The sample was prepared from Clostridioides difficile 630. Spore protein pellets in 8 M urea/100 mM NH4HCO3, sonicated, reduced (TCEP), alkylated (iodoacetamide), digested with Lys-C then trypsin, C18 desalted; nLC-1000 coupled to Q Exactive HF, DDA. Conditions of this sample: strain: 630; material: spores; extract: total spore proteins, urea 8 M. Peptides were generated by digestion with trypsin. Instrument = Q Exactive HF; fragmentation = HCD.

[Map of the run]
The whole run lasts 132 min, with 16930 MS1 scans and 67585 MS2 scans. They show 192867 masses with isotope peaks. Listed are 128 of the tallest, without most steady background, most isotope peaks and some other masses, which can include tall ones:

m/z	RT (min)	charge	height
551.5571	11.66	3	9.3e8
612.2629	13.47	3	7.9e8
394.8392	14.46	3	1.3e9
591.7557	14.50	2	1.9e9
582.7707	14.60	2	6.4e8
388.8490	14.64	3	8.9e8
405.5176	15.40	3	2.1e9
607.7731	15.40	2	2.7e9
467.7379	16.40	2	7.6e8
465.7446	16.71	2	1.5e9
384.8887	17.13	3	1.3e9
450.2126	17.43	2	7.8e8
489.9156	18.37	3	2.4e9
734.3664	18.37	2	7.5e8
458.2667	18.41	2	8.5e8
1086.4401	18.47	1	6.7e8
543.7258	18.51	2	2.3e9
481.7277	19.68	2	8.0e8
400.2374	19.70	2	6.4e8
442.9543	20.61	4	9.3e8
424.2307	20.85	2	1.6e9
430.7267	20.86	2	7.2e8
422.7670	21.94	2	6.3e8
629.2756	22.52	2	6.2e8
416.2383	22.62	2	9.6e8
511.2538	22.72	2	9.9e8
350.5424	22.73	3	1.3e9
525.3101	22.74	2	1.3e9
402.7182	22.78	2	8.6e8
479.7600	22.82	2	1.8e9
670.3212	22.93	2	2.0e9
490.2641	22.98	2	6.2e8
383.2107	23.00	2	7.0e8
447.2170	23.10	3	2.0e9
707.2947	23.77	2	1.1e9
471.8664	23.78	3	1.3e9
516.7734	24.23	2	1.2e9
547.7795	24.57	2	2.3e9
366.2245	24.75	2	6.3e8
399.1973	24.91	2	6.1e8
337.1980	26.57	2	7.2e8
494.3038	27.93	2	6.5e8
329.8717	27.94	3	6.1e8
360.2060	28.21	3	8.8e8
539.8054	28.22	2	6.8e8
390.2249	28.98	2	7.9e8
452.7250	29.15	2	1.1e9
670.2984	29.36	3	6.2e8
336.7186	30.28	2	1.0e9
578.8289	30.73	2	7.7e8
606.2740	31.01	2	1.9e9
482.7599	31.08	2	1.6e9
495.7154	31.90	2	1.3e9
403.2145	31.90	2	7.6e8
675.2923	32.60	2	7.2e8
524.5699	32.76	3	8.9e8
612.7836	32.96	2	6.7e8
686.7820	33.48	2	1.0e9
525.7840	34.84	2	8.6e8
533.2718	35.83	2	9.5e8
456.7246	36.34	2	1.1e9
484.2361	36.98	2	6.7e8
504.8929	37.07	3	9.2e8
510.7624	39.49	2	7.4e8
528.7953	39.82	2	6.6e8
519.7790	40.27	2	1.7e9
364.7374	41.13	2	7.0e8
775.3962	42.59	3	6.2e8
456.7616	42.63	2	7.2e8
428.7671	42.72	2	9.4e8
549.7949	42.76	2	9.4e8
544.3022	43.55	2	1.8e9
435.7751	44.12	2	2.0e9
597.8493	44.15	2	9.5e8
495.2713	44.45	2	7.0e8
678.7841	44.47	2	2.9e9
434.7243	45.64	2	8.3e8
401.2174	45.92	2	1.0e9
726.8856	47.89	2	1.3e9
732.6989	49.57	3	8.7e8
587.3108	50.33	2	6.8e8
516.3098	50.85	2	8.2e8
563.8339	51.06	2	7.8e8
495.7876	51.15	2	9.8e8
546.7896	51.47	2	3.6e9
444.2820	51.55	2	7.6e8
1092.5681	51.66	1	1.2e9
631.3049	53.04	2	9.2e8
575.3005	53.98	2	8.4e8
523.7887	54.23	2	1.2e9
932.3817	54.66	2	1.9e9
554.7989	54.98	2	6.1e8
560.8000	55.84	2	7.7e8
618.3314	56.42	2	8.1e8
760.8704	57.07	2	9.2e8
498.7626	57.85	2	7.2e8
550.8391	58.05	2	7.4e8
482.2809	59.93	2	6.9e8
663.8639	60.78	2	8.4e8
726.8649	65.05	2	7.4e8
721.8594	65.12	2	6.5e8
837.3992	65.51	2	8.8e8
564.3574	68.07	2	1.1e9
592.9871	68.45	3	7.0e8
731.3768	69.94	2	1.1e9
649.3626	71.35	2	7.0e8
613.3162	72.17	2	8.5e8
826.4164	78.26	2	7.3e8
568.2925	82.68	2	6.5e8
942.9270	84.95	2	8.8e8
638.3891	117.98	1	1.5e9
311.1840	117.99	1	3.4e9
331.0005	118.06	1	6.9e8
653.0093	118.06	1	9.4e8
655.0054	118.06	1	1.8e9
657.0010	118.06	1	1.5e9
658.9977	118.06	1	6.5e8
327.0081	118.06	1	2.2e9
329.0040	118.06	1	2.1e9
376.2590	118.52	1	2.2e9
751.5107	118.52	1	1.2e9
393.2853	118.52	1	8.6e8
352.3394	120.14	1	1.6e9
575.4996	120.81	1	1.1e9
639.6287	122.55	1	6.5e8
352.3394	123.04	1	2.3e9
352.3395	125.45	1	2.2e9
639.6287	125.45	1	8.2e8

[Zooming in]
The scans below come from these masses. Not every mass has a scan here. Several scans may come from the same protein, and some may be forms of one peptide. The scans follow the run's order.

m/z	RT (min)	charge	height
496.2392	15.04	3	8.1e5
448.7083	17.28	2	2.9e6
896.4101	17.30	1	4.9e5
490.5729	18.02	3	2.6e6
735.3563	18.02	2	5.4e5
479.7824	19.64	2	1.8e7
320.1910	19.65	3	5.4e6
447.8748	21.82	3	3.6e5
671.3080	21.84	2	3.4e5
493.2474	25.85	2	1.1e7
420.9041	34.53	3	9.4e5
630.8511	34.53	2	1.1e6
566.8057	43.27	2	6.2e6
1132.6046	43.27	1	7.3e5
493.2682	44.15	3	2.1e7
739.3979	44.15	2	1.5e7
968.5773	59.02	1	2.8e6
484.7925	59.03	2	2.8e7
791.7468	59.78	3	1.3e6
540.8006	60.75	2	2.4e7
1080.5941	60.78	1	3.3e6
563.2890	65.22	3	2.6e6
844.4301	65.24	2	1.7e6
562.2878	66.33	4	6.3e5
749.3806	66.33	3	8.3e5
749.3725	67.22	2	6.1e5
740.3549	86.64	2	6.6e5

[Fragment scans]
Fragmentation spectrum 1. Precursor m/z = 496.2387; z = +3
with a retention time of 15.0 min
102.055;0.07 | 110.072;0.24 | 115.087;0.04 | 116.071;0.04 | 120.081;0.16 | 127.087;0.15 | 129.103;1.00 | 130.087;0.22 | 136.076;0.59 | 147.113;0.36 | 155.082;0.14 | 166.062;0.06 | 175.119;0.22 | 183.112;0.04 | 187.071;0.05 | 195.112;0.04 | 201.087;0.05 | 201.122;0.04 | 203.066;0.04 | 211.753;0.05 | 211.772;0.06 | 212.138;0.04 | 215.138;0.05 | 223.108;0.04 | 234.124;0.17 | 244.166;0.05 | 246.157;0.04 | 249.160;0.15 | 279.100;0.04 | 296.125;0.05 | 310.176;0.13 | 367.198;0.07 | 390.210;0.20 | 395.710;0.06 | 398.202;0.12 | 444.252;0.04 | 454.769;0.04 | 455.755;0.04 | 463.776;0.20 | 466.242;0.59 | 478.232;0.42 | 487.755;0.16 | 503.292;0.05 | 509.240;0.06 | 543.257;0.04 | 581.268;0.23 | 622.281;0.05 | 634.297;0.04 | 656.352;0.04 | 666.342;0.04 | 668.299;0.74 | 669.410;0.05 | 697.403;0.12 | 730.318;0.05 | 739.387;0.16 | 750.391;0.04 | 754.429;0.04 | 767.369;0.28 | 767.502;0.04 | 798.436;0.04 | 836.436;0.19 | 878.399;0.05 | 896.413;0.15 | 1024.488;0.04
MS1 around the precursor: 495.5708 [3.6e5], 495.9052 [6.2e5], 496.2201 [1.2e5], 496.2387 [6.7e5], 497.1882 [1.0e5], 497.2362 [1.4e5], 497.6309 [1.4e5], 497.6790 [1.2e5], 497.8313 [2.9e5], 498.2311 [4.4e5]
Peptide call: KGEM[+15.9949]KEVSDGYAR as its M+1 isotope [99%]
Protein: Large ribosomal subunit protein bL9 (rplI, Q181R0)
Peak labels: immonium E at 102.055; immonium Y at 136.076; y_1+ at 175.119; y_2+ at 246.157; b_4-CH4SO+ at 398.202; y_4+ at 466.242; y_5+ at 581.268; y_6+ at 668.299; y_7+ at 767.369; y_8-H2O+ at 878.399; y_8+ at 896.413

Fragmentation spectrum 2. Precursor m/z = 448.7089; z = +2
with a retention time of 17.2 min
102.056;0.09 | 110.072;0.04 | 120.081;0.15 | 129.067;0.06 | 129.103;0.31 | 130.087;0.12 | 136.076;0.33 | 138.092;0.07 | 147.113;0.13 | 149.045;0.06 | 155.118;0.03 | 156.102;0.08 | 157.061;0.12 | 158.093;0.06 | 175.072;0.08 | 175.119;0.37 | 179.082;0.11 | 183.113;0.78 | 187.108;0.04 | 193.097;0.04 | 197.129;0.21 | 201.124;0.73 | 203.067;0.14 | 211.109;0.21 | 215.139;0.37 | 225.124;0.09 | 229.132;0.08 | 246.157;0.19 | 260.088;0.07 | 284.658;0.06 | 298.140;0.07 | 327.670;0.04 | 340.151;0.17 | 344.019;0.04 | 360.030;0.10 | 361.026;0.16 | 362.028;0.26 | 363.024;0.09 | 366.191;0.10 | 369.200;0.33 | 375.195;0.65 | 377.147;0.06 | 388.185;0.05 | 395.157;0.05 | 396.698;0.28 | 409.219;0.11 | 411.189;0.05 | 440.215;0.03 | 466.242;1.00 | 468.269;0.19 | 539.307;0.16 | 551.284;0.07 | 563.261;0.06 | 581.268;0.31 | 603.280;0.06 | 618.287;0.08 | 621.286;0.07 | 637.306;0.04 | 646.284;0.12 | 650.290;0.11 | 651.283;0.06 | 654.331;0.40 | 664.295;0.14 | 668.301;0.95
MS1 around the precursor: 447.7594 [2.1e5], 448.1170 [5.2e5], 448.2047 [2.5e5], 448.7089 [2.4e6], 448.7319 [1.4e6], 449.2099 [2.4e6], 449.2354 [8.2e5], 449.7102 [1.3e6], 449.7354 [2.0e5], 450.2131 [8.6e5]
Peptide call: EVSDGYAR [99%]
Protein: Large ribosomal subunit protein bL9 (rplI, Q181R0)
Peak labels: a_1+ at 102.056; immonium Y at 136.076; y_1-NH3+ at 158.093; int SD-CO at 175.072; y_1+ at 175.119; int VS at 187.108; a_2+ at 201.124; int SD at 203.067; b_2-H2O+ at 211.109; y_2-NH3+ at 229.132; y_2+ at 246.157; int SDG at 260.088; b_3-H2O+ at 298.140; y_3+ at 409.219; y_4+ at 466.242; y_5-H2O+ at 563.261; y_5+ at 581.268; y_6-H2O+ at 650.290; y_6+ at 668.301
Probably co-isolated: EIDAVGHR/2 at m/z 448.73, with y_3+ at 369.200; y_4+ at 468.269; y_5+ at 539.307; y_6+ at 654.331

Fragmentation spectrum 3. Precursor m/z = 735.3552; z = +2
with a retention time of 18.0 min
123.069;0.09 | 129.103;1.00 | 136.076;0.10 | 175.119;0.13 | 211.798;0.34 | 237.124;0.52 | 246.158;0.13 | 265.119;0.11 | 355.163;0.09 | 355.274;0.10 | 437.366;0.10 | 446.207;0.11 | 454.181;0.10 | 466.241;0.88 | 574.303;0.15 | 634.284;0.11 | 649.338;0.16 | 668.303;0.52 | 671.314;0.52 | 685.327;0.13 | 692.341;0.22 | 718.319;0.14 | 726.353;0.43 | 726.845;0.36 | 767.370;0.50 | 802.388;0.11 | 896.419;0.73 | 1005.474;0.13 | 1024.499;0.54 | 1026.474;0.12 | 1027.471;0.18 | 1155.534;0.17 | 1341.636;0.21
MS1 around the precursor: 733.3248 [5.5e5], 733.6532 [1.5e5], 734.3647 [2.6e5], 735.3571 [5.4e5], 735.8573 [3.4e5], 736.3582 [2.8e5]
Against scan 2, this peptide measures about 573.29 Da heavier. Shared peaks include that scan's y_1+, y_2+, y_4+ and y_6+.
Peptide call: KGEMKEVSDGYAR [99%]
Protein: Large ribosomal subunit protein bL9 (rplI, Q181R0)
Peak labels: immonium Y at 136.076; y_1+ at 175.119; y_2+ at 246.158; b_4+ at 446.207; y_4+ at 466.241; b_5+ at 574.303; y_11-NH3++ at 634.284; y_6+ at 668.303; y_12++ at 671.314; b_6-H2O+ at 685.327; precursor-H2O++ at 726.353; precursor-NH3++ at 726.845; y_7+ at 767.370; y_8+ at 896.419; y_9+ at 1024.499; y_10+ at 1155.534; y_12+ at 1341.636

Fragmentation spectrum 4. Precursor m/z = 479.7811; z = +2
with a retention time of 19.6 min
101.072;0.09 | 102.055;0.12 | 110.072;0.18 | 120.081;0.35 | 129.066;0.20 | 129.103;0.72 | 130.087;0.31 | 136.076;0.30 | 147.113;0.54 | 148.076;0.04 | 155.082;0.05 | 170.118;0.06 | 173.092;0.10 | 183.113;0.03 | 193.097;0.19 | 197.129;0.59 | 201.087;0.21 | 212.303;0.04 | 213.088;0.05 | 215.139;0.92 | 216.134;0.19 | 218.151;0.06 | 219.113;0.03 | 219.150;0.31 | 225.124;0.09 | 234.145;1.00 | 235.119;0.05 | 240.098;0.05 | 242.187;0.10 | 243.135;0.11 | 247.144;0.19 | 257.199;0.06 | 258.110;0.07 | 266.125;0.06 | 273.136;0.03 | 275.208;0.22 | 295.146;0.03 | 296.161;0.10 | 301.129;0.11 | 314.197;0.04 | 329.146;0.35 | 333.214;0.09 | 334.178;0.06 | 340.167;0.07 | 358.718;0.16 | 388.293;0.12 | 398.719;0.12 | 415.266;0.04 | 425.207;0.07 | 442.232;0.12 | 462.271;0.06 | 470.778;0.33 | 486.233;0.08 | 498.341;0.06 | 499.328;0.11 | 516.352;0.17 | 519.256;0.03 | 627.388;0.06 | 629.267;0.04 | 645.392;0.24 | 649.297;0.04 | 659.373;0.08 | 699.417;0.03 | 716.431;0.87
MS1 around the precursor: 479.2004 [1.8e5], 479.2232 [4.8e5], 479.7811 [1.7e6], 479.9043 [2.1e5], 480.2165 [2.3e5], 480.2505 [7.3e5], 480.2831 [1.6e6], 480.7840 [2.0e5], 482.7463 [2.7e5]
Peptide call: EIAEQLKK [99%]
Protein: Large ribosomal subunit protein bL9 (rplI, Q181R0)
Peak labels: immonium Q at 101.072; a_1+ at 102.055; y_1-H2O+ at 129.103; y_1-NH3+ at 130.087; y_1+ at 147.113; int AE-CO at 173.092; int AE at 201.087; a_2+ at 215.139; b_2-H2O+ at 225.124; int EQ-H2O at 240.098; int LK at 242.187; b_2+ at 243.135; y_2-H2O+ at 257.199; int EQ at 258.110; y_2+ at 275.208; b_3-H2O+ at 296.161; y_5-H2O++ at 314.197; int AEQ at 329.146; y_6++ at 358.718; y_3+ at 388.293; y_7++ at 415.266; b_4-H2O+ at 425.207; int IAEQ at 442.232; precursor-H2O++ at 470.778; y_4-H2O+ at 498.341; y_4-NH3+ at 499.328; y_4+ at 516.352; y_5-H2O+ at 627.388; y_5+ at 645.392; y_6+ at 716.431

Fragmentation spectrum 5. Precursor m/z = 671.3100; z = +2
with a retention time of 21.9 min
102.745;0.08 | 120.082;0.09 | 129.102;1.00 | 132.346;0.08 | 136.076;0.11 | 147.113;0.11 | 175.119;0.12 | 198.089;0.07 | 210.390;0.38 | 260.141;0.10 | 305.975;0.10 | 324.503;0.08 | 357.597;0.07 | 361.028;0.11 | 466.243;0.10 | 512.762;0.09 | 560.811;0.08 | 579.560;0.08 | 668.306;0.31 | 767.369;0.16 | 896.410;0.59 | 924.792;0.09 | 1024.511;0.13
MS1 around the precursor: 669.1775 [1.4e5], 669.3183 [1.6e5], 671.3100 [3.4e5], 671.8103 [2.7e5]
Compared with scan 3, the neutral mass is about 128.09 Da lighter. Recurring here: scan 3's y_1+, y_4+, y_6+, y_7+, y_8+ and y_9+.
Peptide call: GEMKEVSDGYAR [98%]
Protein: Large ribosomal subunit protein bL9 (rplI, Q181R0)
Peak labels: immonium Y at 136.076; y_1+ at 175.119; y_4+ at 466.243; y_9++ at 512.762; y_6+ at 668.306; y_7+ at 767.369; y_8+ at 896.410; y_9+ at 1024.511

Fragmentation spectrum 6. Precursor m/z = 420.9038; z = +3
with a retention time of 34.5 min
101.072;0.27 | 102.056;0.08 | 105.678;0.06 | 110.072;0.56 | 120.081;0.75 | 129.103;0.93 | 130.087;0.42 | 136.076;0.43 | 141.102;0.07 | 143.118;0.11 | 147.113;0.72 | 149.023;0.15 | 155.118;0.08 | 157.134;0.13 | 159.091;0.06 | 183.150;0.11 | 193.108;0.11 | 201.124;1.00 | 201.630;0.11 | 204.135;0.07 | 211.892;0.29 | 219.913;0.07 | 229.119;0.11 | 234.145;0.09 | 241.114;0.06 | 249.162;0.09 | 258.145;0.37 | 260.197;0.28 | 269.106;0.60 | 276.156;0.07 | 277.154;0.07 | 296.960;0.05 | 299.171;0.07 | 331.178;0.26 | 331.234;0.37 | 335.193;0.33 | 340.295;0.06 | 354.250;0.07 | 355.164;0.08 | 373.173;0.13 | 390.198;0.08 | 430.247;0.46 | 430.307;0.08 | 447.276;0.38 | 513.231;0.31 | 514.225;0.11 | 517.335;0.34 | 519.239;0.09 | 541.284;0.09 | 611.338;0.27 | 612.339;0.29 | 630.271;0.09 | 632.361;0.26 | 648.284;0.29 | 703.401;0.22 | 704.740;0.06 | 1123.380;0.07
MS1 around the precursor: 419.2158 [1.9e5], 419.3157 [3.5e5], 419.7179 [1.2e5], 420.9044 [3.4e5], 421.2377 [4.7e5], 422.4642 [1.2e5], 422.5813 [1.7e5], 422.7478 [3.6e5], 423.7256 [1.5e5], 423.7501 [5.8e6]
Peptide call: KMAVQADSVAIK [99%]
Protein: Large ribosomal subunit protein bL9 (rplI, Q181R0)
Peak labels: immonium Q at 101.072; y_1-H2O+ at 129.103; y_1-NH3+ at 130.087; y_1+ at 147.113; int SVA at 258.145; y_2+ at 260.197; int AVQ at 299.171; b_3+ at 331.178; y_3+ at 331.234; int ADSV at 373.173; b_4+ at 430.247; y_4+ at 430.307; y_5+ at 517.335; b_5-NH3+ at 541.284; b_6-H2O+ at 611.338; y_6+ at 632.361; y_7+ at 703.401

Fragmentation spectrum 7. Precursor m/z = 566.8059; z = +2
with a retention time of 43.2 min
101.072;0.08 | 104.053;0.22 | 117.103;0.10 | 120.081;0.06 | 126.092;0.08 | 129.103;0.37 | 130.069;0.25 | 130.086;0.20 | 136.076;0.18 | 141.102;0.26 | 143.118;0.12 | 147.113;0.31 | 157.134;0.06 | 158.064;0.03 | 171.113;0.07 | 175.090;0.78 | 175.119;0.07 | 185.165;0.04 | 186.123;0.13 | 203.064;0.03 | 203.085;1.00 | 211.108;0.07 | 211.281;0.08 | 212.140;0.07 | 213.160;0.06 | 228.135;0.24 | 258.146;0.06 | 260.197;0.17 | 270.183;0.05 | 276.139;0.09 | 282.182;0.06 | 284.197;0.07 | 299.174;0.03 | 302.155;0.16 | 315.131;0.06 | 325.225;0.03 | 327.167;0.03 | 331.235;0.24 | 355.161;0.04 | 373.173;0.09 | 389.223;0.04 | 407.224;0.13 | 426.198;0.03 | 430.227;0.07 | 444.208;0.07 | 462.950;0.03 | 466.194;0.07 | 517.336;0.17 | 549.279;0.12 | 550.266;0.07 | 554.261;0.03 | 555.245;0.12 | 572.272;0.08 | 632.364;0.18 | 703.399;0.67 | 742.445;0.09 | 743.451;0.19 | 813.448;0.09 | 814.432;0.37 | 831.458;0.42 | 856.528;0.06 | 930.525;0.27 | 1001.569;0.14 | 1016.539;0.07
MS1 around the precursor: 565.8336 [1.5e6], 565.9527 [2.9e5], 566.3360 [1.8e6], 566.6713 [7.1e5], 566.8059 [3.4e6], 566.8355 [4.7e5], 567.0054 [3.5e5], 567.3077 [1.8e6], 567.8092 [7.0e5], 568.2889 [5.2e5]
Against scan 6, this peptide measures about 128.09 Da lighter. The peaks in common include scan 6's y_1+, y_2+, y_3+, y_5+, y_6+ and y_7+. Moved by the same mass: that scan's b_3+ to 203.085 (b_2+ here), b_4+ to 302.155 (b_3+ here).
Peptide call: MAVQADSVAIK [99%]
Protein: Large ribosomal subunit protein bL9 (rplI, Q181R0)
Peak labels: immonium Q at 101.072; immonium M at 104.053; y_1-H2O+ at 129.103; y_1-NH3+ at 130.086; int AV-CO at 143.118; y_1+ at 147.113; int AV at 171.113; a_2+ at 175.090; b_2+ at 203.085; int VQ at 228.135; int SVA at 258.146; y_2+ at 260.197; int VAI at 284.197; int AVQ at 299.174; b_3+ at 302.155; int QAD at 315.131; y_3+ at 331.235; int ADSV at 373.173; y_8-H2O++ at 407.224; y_5+ at 517.336; y_6+ at 632.364; y_7+ at 703.399; y_8-H2O+ at 813.448; y_8-NH3+ at 814.432; y_8+ at 831.458; y_9+ at 930.525; y_10+ at 1001.569

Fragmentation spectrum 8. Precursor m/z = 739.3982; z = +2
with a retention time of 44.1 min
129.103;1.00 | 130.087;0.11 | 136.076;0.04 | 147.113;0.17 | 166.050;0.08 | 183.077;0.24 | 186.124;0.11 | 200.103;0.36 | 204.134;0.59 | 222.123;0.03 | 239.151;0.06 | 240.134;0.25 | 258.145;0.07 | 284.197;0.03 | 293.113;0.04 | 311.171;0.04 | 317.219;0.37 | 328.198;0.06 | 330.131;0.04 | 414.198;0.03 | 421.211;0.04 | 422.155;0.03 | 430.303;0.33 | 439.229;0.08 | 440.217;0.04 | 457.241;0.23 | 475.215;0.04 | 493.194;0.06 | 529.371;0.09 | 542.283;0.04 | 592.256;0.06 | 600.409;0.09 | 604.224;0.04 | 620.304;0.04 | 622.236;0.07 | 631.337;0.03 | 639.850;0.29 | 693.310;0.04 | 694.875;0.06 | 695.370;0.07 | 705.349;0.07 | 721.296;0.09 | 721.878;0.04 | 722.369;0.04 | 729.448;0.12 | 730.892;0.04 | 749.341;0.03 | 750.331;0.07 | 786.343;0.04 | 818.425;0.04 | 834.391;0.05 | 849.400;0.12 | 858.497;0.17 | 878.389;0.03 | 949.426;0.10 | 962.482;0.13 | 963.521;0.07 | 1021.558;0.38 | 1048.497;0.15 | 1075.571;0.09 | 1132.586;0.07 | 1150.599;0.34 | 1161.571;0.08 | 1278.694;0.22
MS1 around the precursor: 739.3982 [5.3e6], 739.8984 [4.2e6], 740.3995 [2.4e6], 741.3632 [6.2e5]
Peptide call: AQKEYEEAVLLGK [99%]
Protein: Large ribosomal subunit protein bL9 (rplI, Q181R0)
Peak labels: y_1-H2O+ at 129.103; y_1-NH3+ at 130.087; immonium Y at 136.076; y_1+ at 147.113; b_2-NH3+ at 183.077; y_2-H2O+ at 186.124; b_2+ at 200.103; y_2+ at 204.134; int KE-H2O at 240.134; int KE at 258.145; int AVL at 284.197; int EY at 293.113; b_3-NH3+ at 311.171; y_3+ at 317.219; b_3+ at 328.198; int EEA at 330.131; int KEY at 421.211; int EYE at 422.155; y_4+ at 430.303; b_4-H2O+ at 439.229; b_4-NH3+ at 440.217; b_4+ at 457.241; b_8++ at 475.215; int YEEA at 493.194; y_5+ at 529.371; y_6+ at 600.409; b_5+ at 620.304; y_11-NH3++ at 631.337; y_11++ at 639.850; y_12-H2O++ at 694.875; y_12-NH3++ at 695.370; y_7+ at 729.448; precursor-NH3++ at 730.892; b_6+ at 749.341; y_8+ at 858.497; b_7+ at 878.389; b_8+ at 949.426; y_9+ at 1021.558; b_9+ at 1048.497; y_10-H2O+ at 1132.586; y_10+ at 1150.599; b_10+ at 1161.571; y_11+ at 1278.694

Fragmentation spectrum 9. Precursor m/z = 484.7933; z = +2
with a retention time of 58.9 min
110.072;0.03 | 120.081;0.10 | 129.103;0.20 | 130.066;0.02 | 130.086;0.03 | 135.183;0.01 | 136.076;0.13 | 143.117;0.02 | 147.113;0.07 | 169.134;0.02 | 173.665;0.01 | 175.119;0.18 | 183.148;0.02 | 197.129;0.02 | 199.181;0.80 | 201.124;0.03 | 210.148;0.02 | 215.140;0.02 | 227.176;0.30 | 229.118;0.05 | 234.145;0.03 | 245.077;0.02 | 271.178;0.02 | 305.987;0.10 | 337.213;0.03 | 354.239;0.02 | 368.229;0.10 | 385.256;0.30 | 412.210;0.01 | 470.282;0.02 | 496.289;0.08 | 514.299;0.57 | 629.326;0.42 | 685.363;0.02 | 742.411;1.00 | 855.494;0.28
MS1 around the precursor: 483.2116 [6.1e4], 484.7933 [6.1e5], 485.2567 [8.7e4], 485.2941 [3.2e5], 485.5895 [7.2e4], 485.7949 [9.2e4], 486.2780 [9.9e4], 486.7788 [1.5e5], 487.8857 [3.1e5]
Peptide call: ILLDEPIR [99%]
Protein: Large ribosomal subunit protein bL9 (rplI, Q181R0)
Peak labels: y_1+ at 175.119; a_2+ at 199.181; int LD-CO at 201.124; b_2+ at 227.176; int LD at 229.118; int DE at 245.077; y_2-NH3+ at 271.178; y_3-NH3+ at 368.229; y_3+ at 385.256; y_4-H2O+ at 496.289; y_4+ at 514.299; y_5+ at 629.326; y_6+ at 742.411; y_7+ at 855.494

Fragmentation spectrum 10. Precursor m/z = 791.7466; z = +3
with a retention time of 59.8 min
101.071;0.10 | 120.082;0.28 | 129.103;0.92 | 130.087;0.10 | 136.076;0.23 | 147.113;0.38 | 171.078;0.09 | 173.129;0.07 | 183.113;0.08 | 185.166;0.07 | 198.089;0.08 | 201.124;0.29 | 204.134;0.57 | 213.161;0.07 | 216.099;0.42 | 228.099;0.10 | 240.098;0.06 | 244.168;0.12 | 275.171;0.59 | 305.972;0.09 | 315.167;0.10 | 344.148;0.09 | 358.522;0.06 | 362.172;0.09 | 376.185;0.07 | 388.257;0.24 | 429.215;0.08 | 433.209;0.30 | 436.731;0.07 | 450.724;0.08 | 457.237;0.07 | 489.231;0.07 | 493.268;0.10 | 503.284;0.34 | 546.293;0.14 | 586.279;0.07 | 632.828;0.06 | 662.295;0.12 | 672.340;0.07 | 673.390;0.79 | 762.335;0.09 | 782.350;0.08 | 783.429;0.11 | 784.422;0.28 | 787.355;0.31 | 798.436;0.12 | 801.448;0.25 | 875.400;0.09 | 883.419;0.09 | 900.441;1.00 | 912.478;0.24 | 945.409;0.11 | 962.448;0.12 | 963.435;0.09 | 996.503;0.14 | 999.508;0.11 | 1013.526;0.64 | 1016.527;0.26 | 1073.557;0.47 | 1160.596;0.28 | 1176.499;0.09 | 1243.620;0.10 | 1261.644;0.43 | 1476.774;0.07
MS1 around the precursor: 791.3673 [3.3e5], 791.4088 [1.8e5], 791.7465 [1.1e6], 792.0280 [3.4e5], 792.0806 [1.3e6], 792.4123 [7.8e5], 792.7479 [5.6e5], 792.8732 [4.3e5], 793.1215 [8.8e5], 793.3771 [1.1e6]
Peptide call: TNVNKDDILVTSGSQQGLDLAGK [75%]
Peak labels: immonium Q at 101.071; y_1-H2O+ at 129.103; y_1-NH3+ at 130.087; y_1+ at 147.113; int VT-CO at 173.129; int VT-H2O at 183.113; int LV-CO at 185.166; b_2-H2O+ at 198.089; int VT at 201.124; y_2+ at 204.134; int LV at 213.161; b_2+ at 216.099; y_3+ at 275.171; b_3+ at 315.167; int DDI at 344.148; y_4+ at 388.257; b_4+ at 429.215; b_8++ at 450.724; y_5+ at 503.284; b_6+ at 672.340; y_7+ at 673.390; y_8-H2O+ at 783.429; y_8-NH3+ at 784.422; b_7+ at 787.355; y_8+ at 801.448; b_8-NH3+ at 883.419; b_8+ at 900.441; y_9-NH3+ at 912.478; b_9-NH3+ at 996.503; y_10-NH3+ at 999.508; b_9+ at 1013.526; y_10+ at 1016.527; y_11+ at 1073.557; y_12+ at 1160.596; y_13-H2O+ at 1243.620; y_13+ at 1261.644

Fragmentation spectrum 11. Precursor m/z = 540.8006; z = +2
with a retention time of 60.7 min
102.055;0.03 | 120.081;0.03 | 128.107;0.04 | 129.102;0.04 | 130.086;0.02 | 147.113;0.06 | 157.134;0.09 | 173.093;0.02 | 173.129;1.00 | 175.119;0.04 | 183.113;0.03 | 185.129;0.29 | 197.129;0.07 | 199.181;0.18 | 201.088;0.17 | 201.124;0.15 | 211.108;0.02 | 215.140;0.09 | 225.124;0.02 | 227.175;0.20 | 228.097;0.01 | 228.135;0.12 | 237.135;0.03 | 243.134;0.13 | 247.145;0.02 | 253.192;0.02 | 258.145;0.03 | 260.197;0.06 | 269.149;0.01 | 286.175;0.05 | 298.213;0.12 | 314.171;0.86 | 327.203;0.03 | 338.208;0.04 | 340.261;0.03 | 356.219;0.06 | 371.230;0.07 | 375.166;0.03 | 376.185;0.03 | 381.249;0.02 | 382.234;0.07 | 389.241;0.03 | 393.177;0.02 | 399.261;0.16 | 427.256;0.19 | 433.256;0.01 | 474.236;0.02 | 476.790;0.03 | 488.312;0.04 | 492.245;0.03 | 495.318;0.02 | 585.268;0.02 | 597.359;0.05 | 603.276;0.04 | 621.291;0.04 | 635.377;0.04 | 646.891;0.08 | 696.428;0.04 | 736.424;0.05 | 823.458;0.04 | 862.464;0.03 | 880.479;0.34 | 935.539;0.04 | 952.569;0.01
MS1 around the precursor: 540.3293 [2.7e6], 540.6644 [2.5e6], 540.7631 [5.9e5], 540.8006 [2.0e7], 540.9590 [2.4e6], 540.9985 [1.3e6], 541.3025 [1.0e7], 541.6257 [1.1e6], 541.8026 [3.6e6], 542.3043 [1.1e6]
Peptide call: SLGSTFVEIK [99%]
Protein: Large ribosomal subunit protein bL9 (rplI, Q181R0)
Peak labels: immonium E at 102.055; immonium F at 120.081; y_1-H2O+ at 129.102; y_1-NH3+ at 130.086; y_1+ at 147.113; a_2+ at 173.129; b_2-H2O+ at 183.113; b_2+ at 201.124; b_3+ at 258.145; y_2+ at 260.197; y_3-H2O+ at 371.230; int FVE at 376.185; y_3+ at 389.241; int GSTF at 393.177; y_4+ at 488.312; y_5+ at 635.377; y_6+ at 736.424; y_7+ at 823.458; y_8-H2O+ at 862.464; y_8+ at 880.479

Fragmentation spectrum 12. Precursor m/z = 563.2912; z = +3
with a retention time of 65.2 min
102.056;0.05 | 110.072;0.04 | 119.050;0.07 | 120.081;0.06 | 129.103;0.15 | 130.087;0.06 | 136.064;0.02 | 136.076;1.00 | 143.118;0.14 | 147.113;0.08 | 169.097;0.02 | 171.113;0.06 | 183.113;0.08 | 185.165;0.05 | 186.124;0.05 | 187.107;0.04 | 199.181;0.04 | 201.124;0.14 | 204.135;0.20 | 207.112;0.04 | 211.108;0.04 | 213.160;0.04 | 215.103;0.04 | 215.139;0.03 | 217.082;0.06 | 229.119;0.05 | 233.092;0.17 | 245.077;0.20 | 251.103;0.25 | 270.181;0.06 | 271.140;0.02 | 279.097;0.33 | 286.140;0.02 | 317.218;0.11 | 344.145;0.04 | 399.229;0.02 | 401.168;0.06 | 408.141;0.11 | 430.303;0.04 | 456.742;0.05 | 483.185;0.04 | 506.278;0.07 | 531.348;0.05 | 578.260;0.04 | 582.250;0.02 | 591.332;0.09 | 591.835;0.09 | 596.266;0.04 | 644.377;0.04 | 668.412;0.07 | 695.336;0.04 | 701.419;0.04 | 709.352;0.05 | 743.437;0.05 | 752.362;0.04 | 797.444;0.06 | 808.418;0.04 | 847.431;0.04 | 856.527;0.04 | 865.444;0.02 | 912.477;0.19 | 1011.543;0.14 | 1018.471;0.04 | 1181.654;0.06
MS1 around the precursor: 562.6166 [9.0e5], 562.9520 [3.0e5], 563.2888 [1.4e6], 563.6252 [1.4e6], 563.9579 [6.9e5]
Peptide call: YDEVGLVDEHTILGK [99%]
Protein: Signal peptidase I (sip2, Q188Z9)
Peak labels: immonium E at 102.056; immonium H at 110.072; y_1-H2O+ at 129.103; y_1-NH3+ at 130.087; immonium Y at 136.076; int GL-CO at 143.118; y_1+ at 147.113; int GL at 171.113; int LV-CO at 185.165; y_2-H2O+ at 186.124; y_2-NH3+ at 187.107; int EV-CO at 201.124; y_2+ at 204.135; int EV-H2O at 211.108; int LV at 213.160; int VD at 215.103; int TI at 215.139; int DE-CO at 217.082; int EV at 229.119; int DE at 245.077; a_2+ at 251.103; int VGL at 270.181; b_2+ at 279.097; int EVG at 286.140; y_3+ at 317.218; int DEV at 344.145; y_7++ at 399.229; int DEVG at 401.168; b_3+ at 408.141; y_4+ at 430.303; y_8++ at 456.742; int DEHT at 483.185; y_9++ at 506.278; y_5+ at 531.348; y_11++ at 591.332; y_11++ isotope at 591.835; y_6+ at 668.412; y_7+ at 797.444; y_8+ at 912.477; y_9+ at 1011.543; y_11+ at 1181.654

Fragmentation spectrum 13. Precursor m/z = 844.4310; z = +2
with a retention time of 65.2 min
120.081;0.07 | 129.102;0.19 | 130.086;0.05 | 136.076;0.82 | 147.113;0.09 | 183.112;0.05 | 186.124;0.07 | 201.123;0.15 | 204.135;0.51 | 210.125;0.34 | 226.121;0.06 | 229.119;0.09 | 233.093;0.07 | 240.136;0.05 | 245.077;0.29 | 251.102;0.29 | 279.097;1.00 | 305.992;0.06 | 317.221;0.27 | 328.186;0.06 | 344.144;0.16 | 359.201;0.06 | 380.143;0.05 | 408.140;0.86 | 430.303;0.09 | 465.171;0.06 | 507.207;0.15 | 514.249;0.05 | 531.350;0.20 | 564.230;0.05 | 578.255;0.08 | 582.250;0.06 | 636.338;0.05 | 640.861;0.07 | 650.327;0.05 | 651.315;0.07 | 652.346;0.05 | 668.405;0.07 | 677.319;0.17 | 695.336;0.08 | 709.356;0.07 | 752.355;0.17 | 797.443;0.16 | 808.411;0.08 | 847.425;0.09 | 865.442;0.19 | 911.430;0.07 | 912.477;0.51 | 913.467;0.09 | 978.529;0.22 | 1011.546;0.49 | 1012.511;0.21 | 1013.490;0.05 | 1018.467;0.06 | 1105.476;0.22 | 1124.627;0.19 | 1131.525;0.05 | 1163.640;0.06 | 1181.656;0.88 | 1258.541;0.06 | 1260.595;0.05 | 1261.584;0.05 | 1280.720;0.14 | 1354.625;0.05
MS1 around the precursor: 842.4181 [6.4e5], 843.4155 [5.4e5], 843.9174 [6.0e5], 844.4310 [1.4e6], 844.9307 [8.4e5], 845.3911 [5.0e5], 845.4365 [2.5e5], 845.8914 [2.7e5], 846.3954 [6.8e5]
The same neutral mass as scan 12, in a different charge state and at about the same time. The peaks in common include that scan's y_3+, y_4+, y_5+, y_6+, y_7+, y_8+, y_9+ and y_11+.
Peptide call: YDEVGLVDEHTILGK [99%]
Protein: Signal peptidase I (sip2, Q188Z9)
Peak labels: y_1-H2O+ at 129.102; y_1-NH3+ at 130.086; immonium Y at 136.076; y_1+ at 147.113; y_2-H2O+ at 186.124; int EV-CO at 201.123; y_2+ at 204.135; int EV at 229.119; int DE at 245.077; a_2+ at 251.102; b_2+ at 279.097; y_3+ at 317.221; int LVD at 328.186; int DEV at 344.144; a_3+ at 380.143; b_3+ at 408.140; y_4+ at 430.303; b_4+ at 507.207; y_5+ at 531.350; b_5+ at 564.230; y_12++ at 640.861; y_6+ at 668.405; b_6+ at 677.319; y_7+ at 797.443; y_8+ at 912.477; y_9+ at 1011.546; y_10+ at 1124.627; y_11-H2O+ at 1163.640; y_11+ at 1181.656; b_11+ at 1258.541; y_12+ at 1280.720

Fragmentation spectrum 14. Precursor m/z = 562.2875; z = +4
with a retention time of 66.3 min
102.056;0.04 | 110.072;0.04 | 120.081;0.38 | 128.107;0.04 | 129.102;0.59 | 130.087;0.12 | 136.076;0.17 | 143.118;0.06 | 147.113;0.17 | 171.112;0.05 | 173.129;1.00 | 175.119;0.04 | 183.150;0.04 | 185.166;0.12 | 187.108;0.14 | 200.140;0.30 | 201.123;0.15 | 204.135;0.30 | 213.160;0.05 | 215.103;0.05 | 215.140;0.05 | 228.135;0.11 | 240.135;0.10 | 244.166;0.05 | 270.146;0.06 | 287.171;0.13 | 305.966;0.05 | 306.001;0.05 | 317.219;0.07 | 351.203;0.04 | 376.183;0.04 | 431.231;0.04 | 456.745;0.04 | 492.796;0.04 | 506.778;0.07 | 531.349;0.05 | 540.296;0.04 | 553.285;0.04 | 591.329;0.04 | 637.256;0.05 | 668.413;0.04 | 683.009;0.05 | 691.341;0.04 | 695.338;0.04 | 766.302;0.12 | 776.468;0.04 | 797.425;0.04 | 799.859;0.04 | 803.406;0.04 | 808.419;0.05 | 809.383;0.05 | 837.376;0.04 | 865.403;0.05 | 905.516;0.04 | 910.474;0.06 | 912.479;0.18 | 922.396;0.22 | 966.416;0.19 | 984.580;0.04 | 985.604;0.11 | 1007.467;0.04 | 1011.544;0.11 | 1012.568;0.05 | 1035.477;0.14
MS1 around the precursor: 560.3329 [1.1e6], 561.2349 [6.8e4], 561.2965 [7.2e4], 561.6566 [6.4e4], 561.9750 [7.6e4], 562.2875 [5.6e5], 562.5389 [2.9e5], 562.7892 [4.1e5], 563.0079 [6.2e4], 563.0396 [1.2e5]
Relative to scan 12, the neutral mass is about 558.27 Da heavier. Recurring here: scan 12's y_2+, y_3+, y_5+, y_6+, y_8+, y_8++, y_9+ and y_11++. Moved by the same mass: scan 12's b_2+ to 837.376 (b_7+ here), b_3+ to 966.416 (b_8+ here).
Peptide call: SLDSRYDEVGLVDEHTILGK [99%]
Protein: Signal peptidase I (sip2, Q188Z9)
Peak labels: immonium E at 102.056; immonium H at 110.072; y_1-H2O+ at 129.102; y_1-NH3+ at 130.087; immonium Y at 136.076; int GL-CO at 143.118; y_1+ at 147.113; int GL at 171.112; a_2+ at 173.129; int LV-CO at 185.166; y_2-NH3+ at 187.108; b_2+ at 201.123; y_2+ at 204.135; int LV at 213.160; int VD at 215.103; int TI at 215.140; y_3+ at 317.219; y_8++ at 456.745; y_5+ at 531.349; y_11++ at 591.329; y_6+ at 668.413; a_7+ at 809.383; b_7+ at 837.376; y_8+ at 912.479; b_8+ at 966.416; y_9+ at 1011.544

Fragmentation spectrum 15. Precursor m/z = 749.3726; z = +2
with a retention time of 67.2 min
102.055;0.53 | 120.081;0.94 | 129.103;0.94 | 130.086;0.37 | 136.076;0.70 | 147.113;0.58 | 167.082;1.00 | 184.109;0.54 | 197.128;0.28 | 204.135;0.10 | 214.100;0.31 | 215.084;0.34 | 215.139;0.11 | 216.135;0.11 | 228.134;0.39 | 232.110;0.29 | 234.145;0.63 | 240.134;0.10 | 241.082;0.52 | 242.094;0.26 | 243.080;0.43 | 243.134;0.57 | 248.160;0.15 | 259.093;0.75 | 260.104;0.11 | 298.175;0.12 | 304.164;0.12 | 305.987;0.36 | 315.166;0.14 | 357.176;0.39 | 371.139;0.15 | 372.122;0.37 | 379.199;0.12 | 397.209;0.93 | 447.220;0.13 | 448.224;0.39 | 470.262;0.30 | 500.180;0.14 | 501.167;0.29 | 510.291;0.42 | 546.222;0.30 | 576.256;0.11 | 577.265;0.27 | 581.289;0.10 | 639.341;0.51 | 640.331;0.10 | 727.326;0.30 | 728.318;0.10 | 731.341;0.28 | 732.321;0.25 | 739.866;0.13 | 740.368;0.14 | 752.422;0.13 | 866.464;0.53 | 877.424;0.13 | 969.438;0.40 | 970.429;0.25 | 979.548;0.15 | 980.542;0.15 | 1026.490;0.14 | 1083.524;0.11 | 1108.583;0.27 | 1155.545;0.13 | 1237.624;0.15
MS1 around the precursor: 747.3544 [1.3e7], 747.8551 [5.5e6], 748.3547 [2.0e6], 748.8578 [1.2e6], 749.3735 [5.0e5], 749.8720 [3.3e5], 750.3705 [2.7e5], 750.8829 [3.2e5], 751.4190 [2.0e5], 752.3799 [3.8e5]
Peptide call: QMEEINIEIYSK as its M+1 isotope [99%]
Protein: Large ribosomal subunit protein bL9 (rplI, Q181R0)
Peak labels: immonium E at 102.055; y_1-H2O+ at 129.103; y_1-NH3+ at 130.086; immonium Y at 136.076; y_1+ at 147.113; int EI-CO at 215.139; y_2-H2O+ at 216.135; int IN at 228.134; a_2+ at 232.110; y_2+ at 234.145; int EE-H2O at 241.082; b_2-H2O+ at 242.094; b_2-NH3+ at 243.080; int EI at 243.134; int EE at 259.093; b_2+ at 260.104; int EIN at 357.176; b_3-H2O+ at 371.139; b_3-NH3+ at 372.122; y_3-H2O+ at 379.199; y_3+ at 397.209; int EINI at 470.262; b_4-H2O+ at 500.180; b_4-NH3+ at 501.167; y_4+ at 510.291; y_5+ at 639.341; precursor-H2O++ at 739.866; precursor-NH3++ at 740.368; y_6+ at 752.422; y_7+ at 866.464; b_8-H2O+ at 969.438; b_8-NH3+ at 970.429; y_8+ at 979.548; y_9+ at 1108.583; y_10+ at 1237.624

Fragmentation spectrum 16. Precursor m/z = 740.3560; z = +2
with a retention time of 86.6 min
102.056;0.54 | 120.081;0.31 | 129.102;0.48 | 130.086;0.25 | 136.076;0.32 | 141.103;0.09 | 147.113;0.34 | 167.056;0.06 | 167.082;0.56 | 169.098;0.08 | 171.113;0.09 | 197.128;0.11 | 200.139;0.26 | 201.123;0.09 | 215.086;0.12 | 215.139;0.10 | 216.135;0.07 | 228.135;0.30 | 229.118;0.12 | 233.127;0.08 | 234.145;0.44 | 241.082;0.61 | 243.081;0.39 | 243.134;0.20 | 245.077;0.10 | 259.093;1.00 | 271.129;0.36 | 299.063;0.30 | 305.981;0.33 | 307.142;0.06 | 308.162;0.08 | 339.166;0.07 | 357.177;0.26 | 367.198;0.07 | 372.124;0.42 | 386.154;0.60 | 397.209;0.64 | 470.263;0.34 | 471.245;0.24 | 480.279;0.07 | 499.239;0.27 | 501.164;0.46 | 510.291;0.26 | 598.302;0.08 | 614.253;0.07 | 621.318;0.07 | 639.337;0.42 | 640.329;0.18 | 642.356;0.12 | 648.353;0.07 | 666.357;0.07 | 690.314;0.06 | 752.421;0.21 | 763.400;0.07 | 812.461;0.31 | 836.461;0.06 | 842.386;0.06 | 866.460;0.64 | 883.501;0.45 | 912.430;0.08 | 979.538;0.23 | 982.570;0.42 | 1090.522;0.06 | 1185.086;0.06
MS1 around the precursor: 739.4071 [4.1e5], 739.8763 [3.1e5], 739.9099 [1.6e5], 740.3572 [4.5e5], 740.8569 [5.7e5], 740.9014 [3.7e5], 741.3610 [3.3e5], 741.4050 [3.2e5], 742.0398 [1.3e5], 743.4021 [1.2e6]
Peptide call: [-17.0265]-QMEEINIEIYSK [99%]
Protein: Large ribosomal subunit protein bL9 (rplI, Q181R0)
Peak labels: immonium E at 102.056; y_1-H2O+ at 129.102; y_1-NH3+ at 130.086; immonium Y at 136.076; y_1+ at 147.113; a_2+ at 215.086; y_2-H2O+ at 216.135; y_2+ at 234.145; b_2+ at 243.081; int EIN-H2O at 339.166; int EIN at 357.177; b_3+ at 372.124; y_3+ at 397.209; int EINI at 470.263; b_4+ at 501.164; y_4+ at 510.291; b_5+ at 614.253; y_5-H2O+ at 621.318; y_5+ at 639.337; y_6+ at 752.421; y_7+ at 866.460; y_8+ at 979.538

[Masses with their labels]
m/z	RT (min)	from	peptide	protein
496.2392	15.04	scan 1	KGEM[+15.9949]KEVSDGYAR as its M+1 isotope	rplI
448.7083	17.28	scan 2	EVSDGYAR	rplI
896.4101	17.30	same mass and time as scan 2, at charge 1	EVSDGYAR	rplI
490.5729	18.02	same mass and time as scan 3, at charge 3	KGEMKEVSDGYAR	rplI
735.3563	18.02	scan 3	KGEMKEVSDGYAR	rplI
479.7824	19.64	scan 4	EIAEQLKK	rplI
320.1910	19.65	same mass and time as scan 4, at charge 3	EIAEQLKK	rplI
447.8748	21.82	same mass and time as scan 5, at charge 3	GEMKEVSDGYAR	rplI
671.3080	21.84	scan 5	GEMKEVSDGYAR	rplI
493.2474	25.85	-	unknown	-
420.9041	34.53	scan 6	KMAVQADSVAIK	rplI
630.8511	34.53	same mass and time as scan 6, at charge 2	KMAVQADSVAIK	rplI
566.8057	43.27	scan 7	MAVQADSVAIK	rplI
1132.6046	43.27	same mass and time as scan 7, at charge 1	MAVQADSVAIK	rplI
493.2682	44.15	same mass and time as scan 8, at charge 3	AQKEYEEAVLLGK	rplI
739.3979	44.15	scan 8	AQKEYEEAVLLGK	rplI
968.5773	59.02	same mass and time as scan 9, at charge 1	ILLDEPIR	rplI
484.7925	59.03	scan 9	ILLDEPIR	rplI
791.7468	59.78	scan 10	TNVNKDDILVTSGSQQGLDLAGK (uncertain)	-
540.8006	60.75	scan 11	SLGSTFVEIK	rplI
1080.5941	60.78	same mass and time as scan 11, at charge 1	SLGSTFVEIK	rplI
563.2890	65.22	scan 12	YDEVGLVDEHTILGK	sip2
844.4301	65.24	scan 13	YDEVGLVDEHTILGK	sip2
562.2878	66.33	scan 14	SLDSRYDEVGLVDEHTILGK	sip2
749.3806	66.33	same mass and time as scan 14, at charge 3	SLDSRYDEVGLVDEHTILGK	sip2
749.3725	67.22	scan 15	QMEEINIEIYSK as its M+1 isotope	rplI
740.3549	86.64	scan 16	[-17.0265]-QMEEINIEIYSK	rplI

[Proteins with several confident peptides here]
- Scans 1, 2, 3, 4, 5, 6, 7, 8, 9, 11, 15 and 16: 10 peptides of Large ribosomal subunit protein bL9 (rplI, Q181R0). These scans cover residues 15-27, 34-45, 58-82, 97-104 and 115-132 of its 149 residues.
- Scans 12, 13 and 14: 2 peptides of Signal peptidase I (sip2, Q188Z9). These scans cover residues 144-163 of its 178 residues.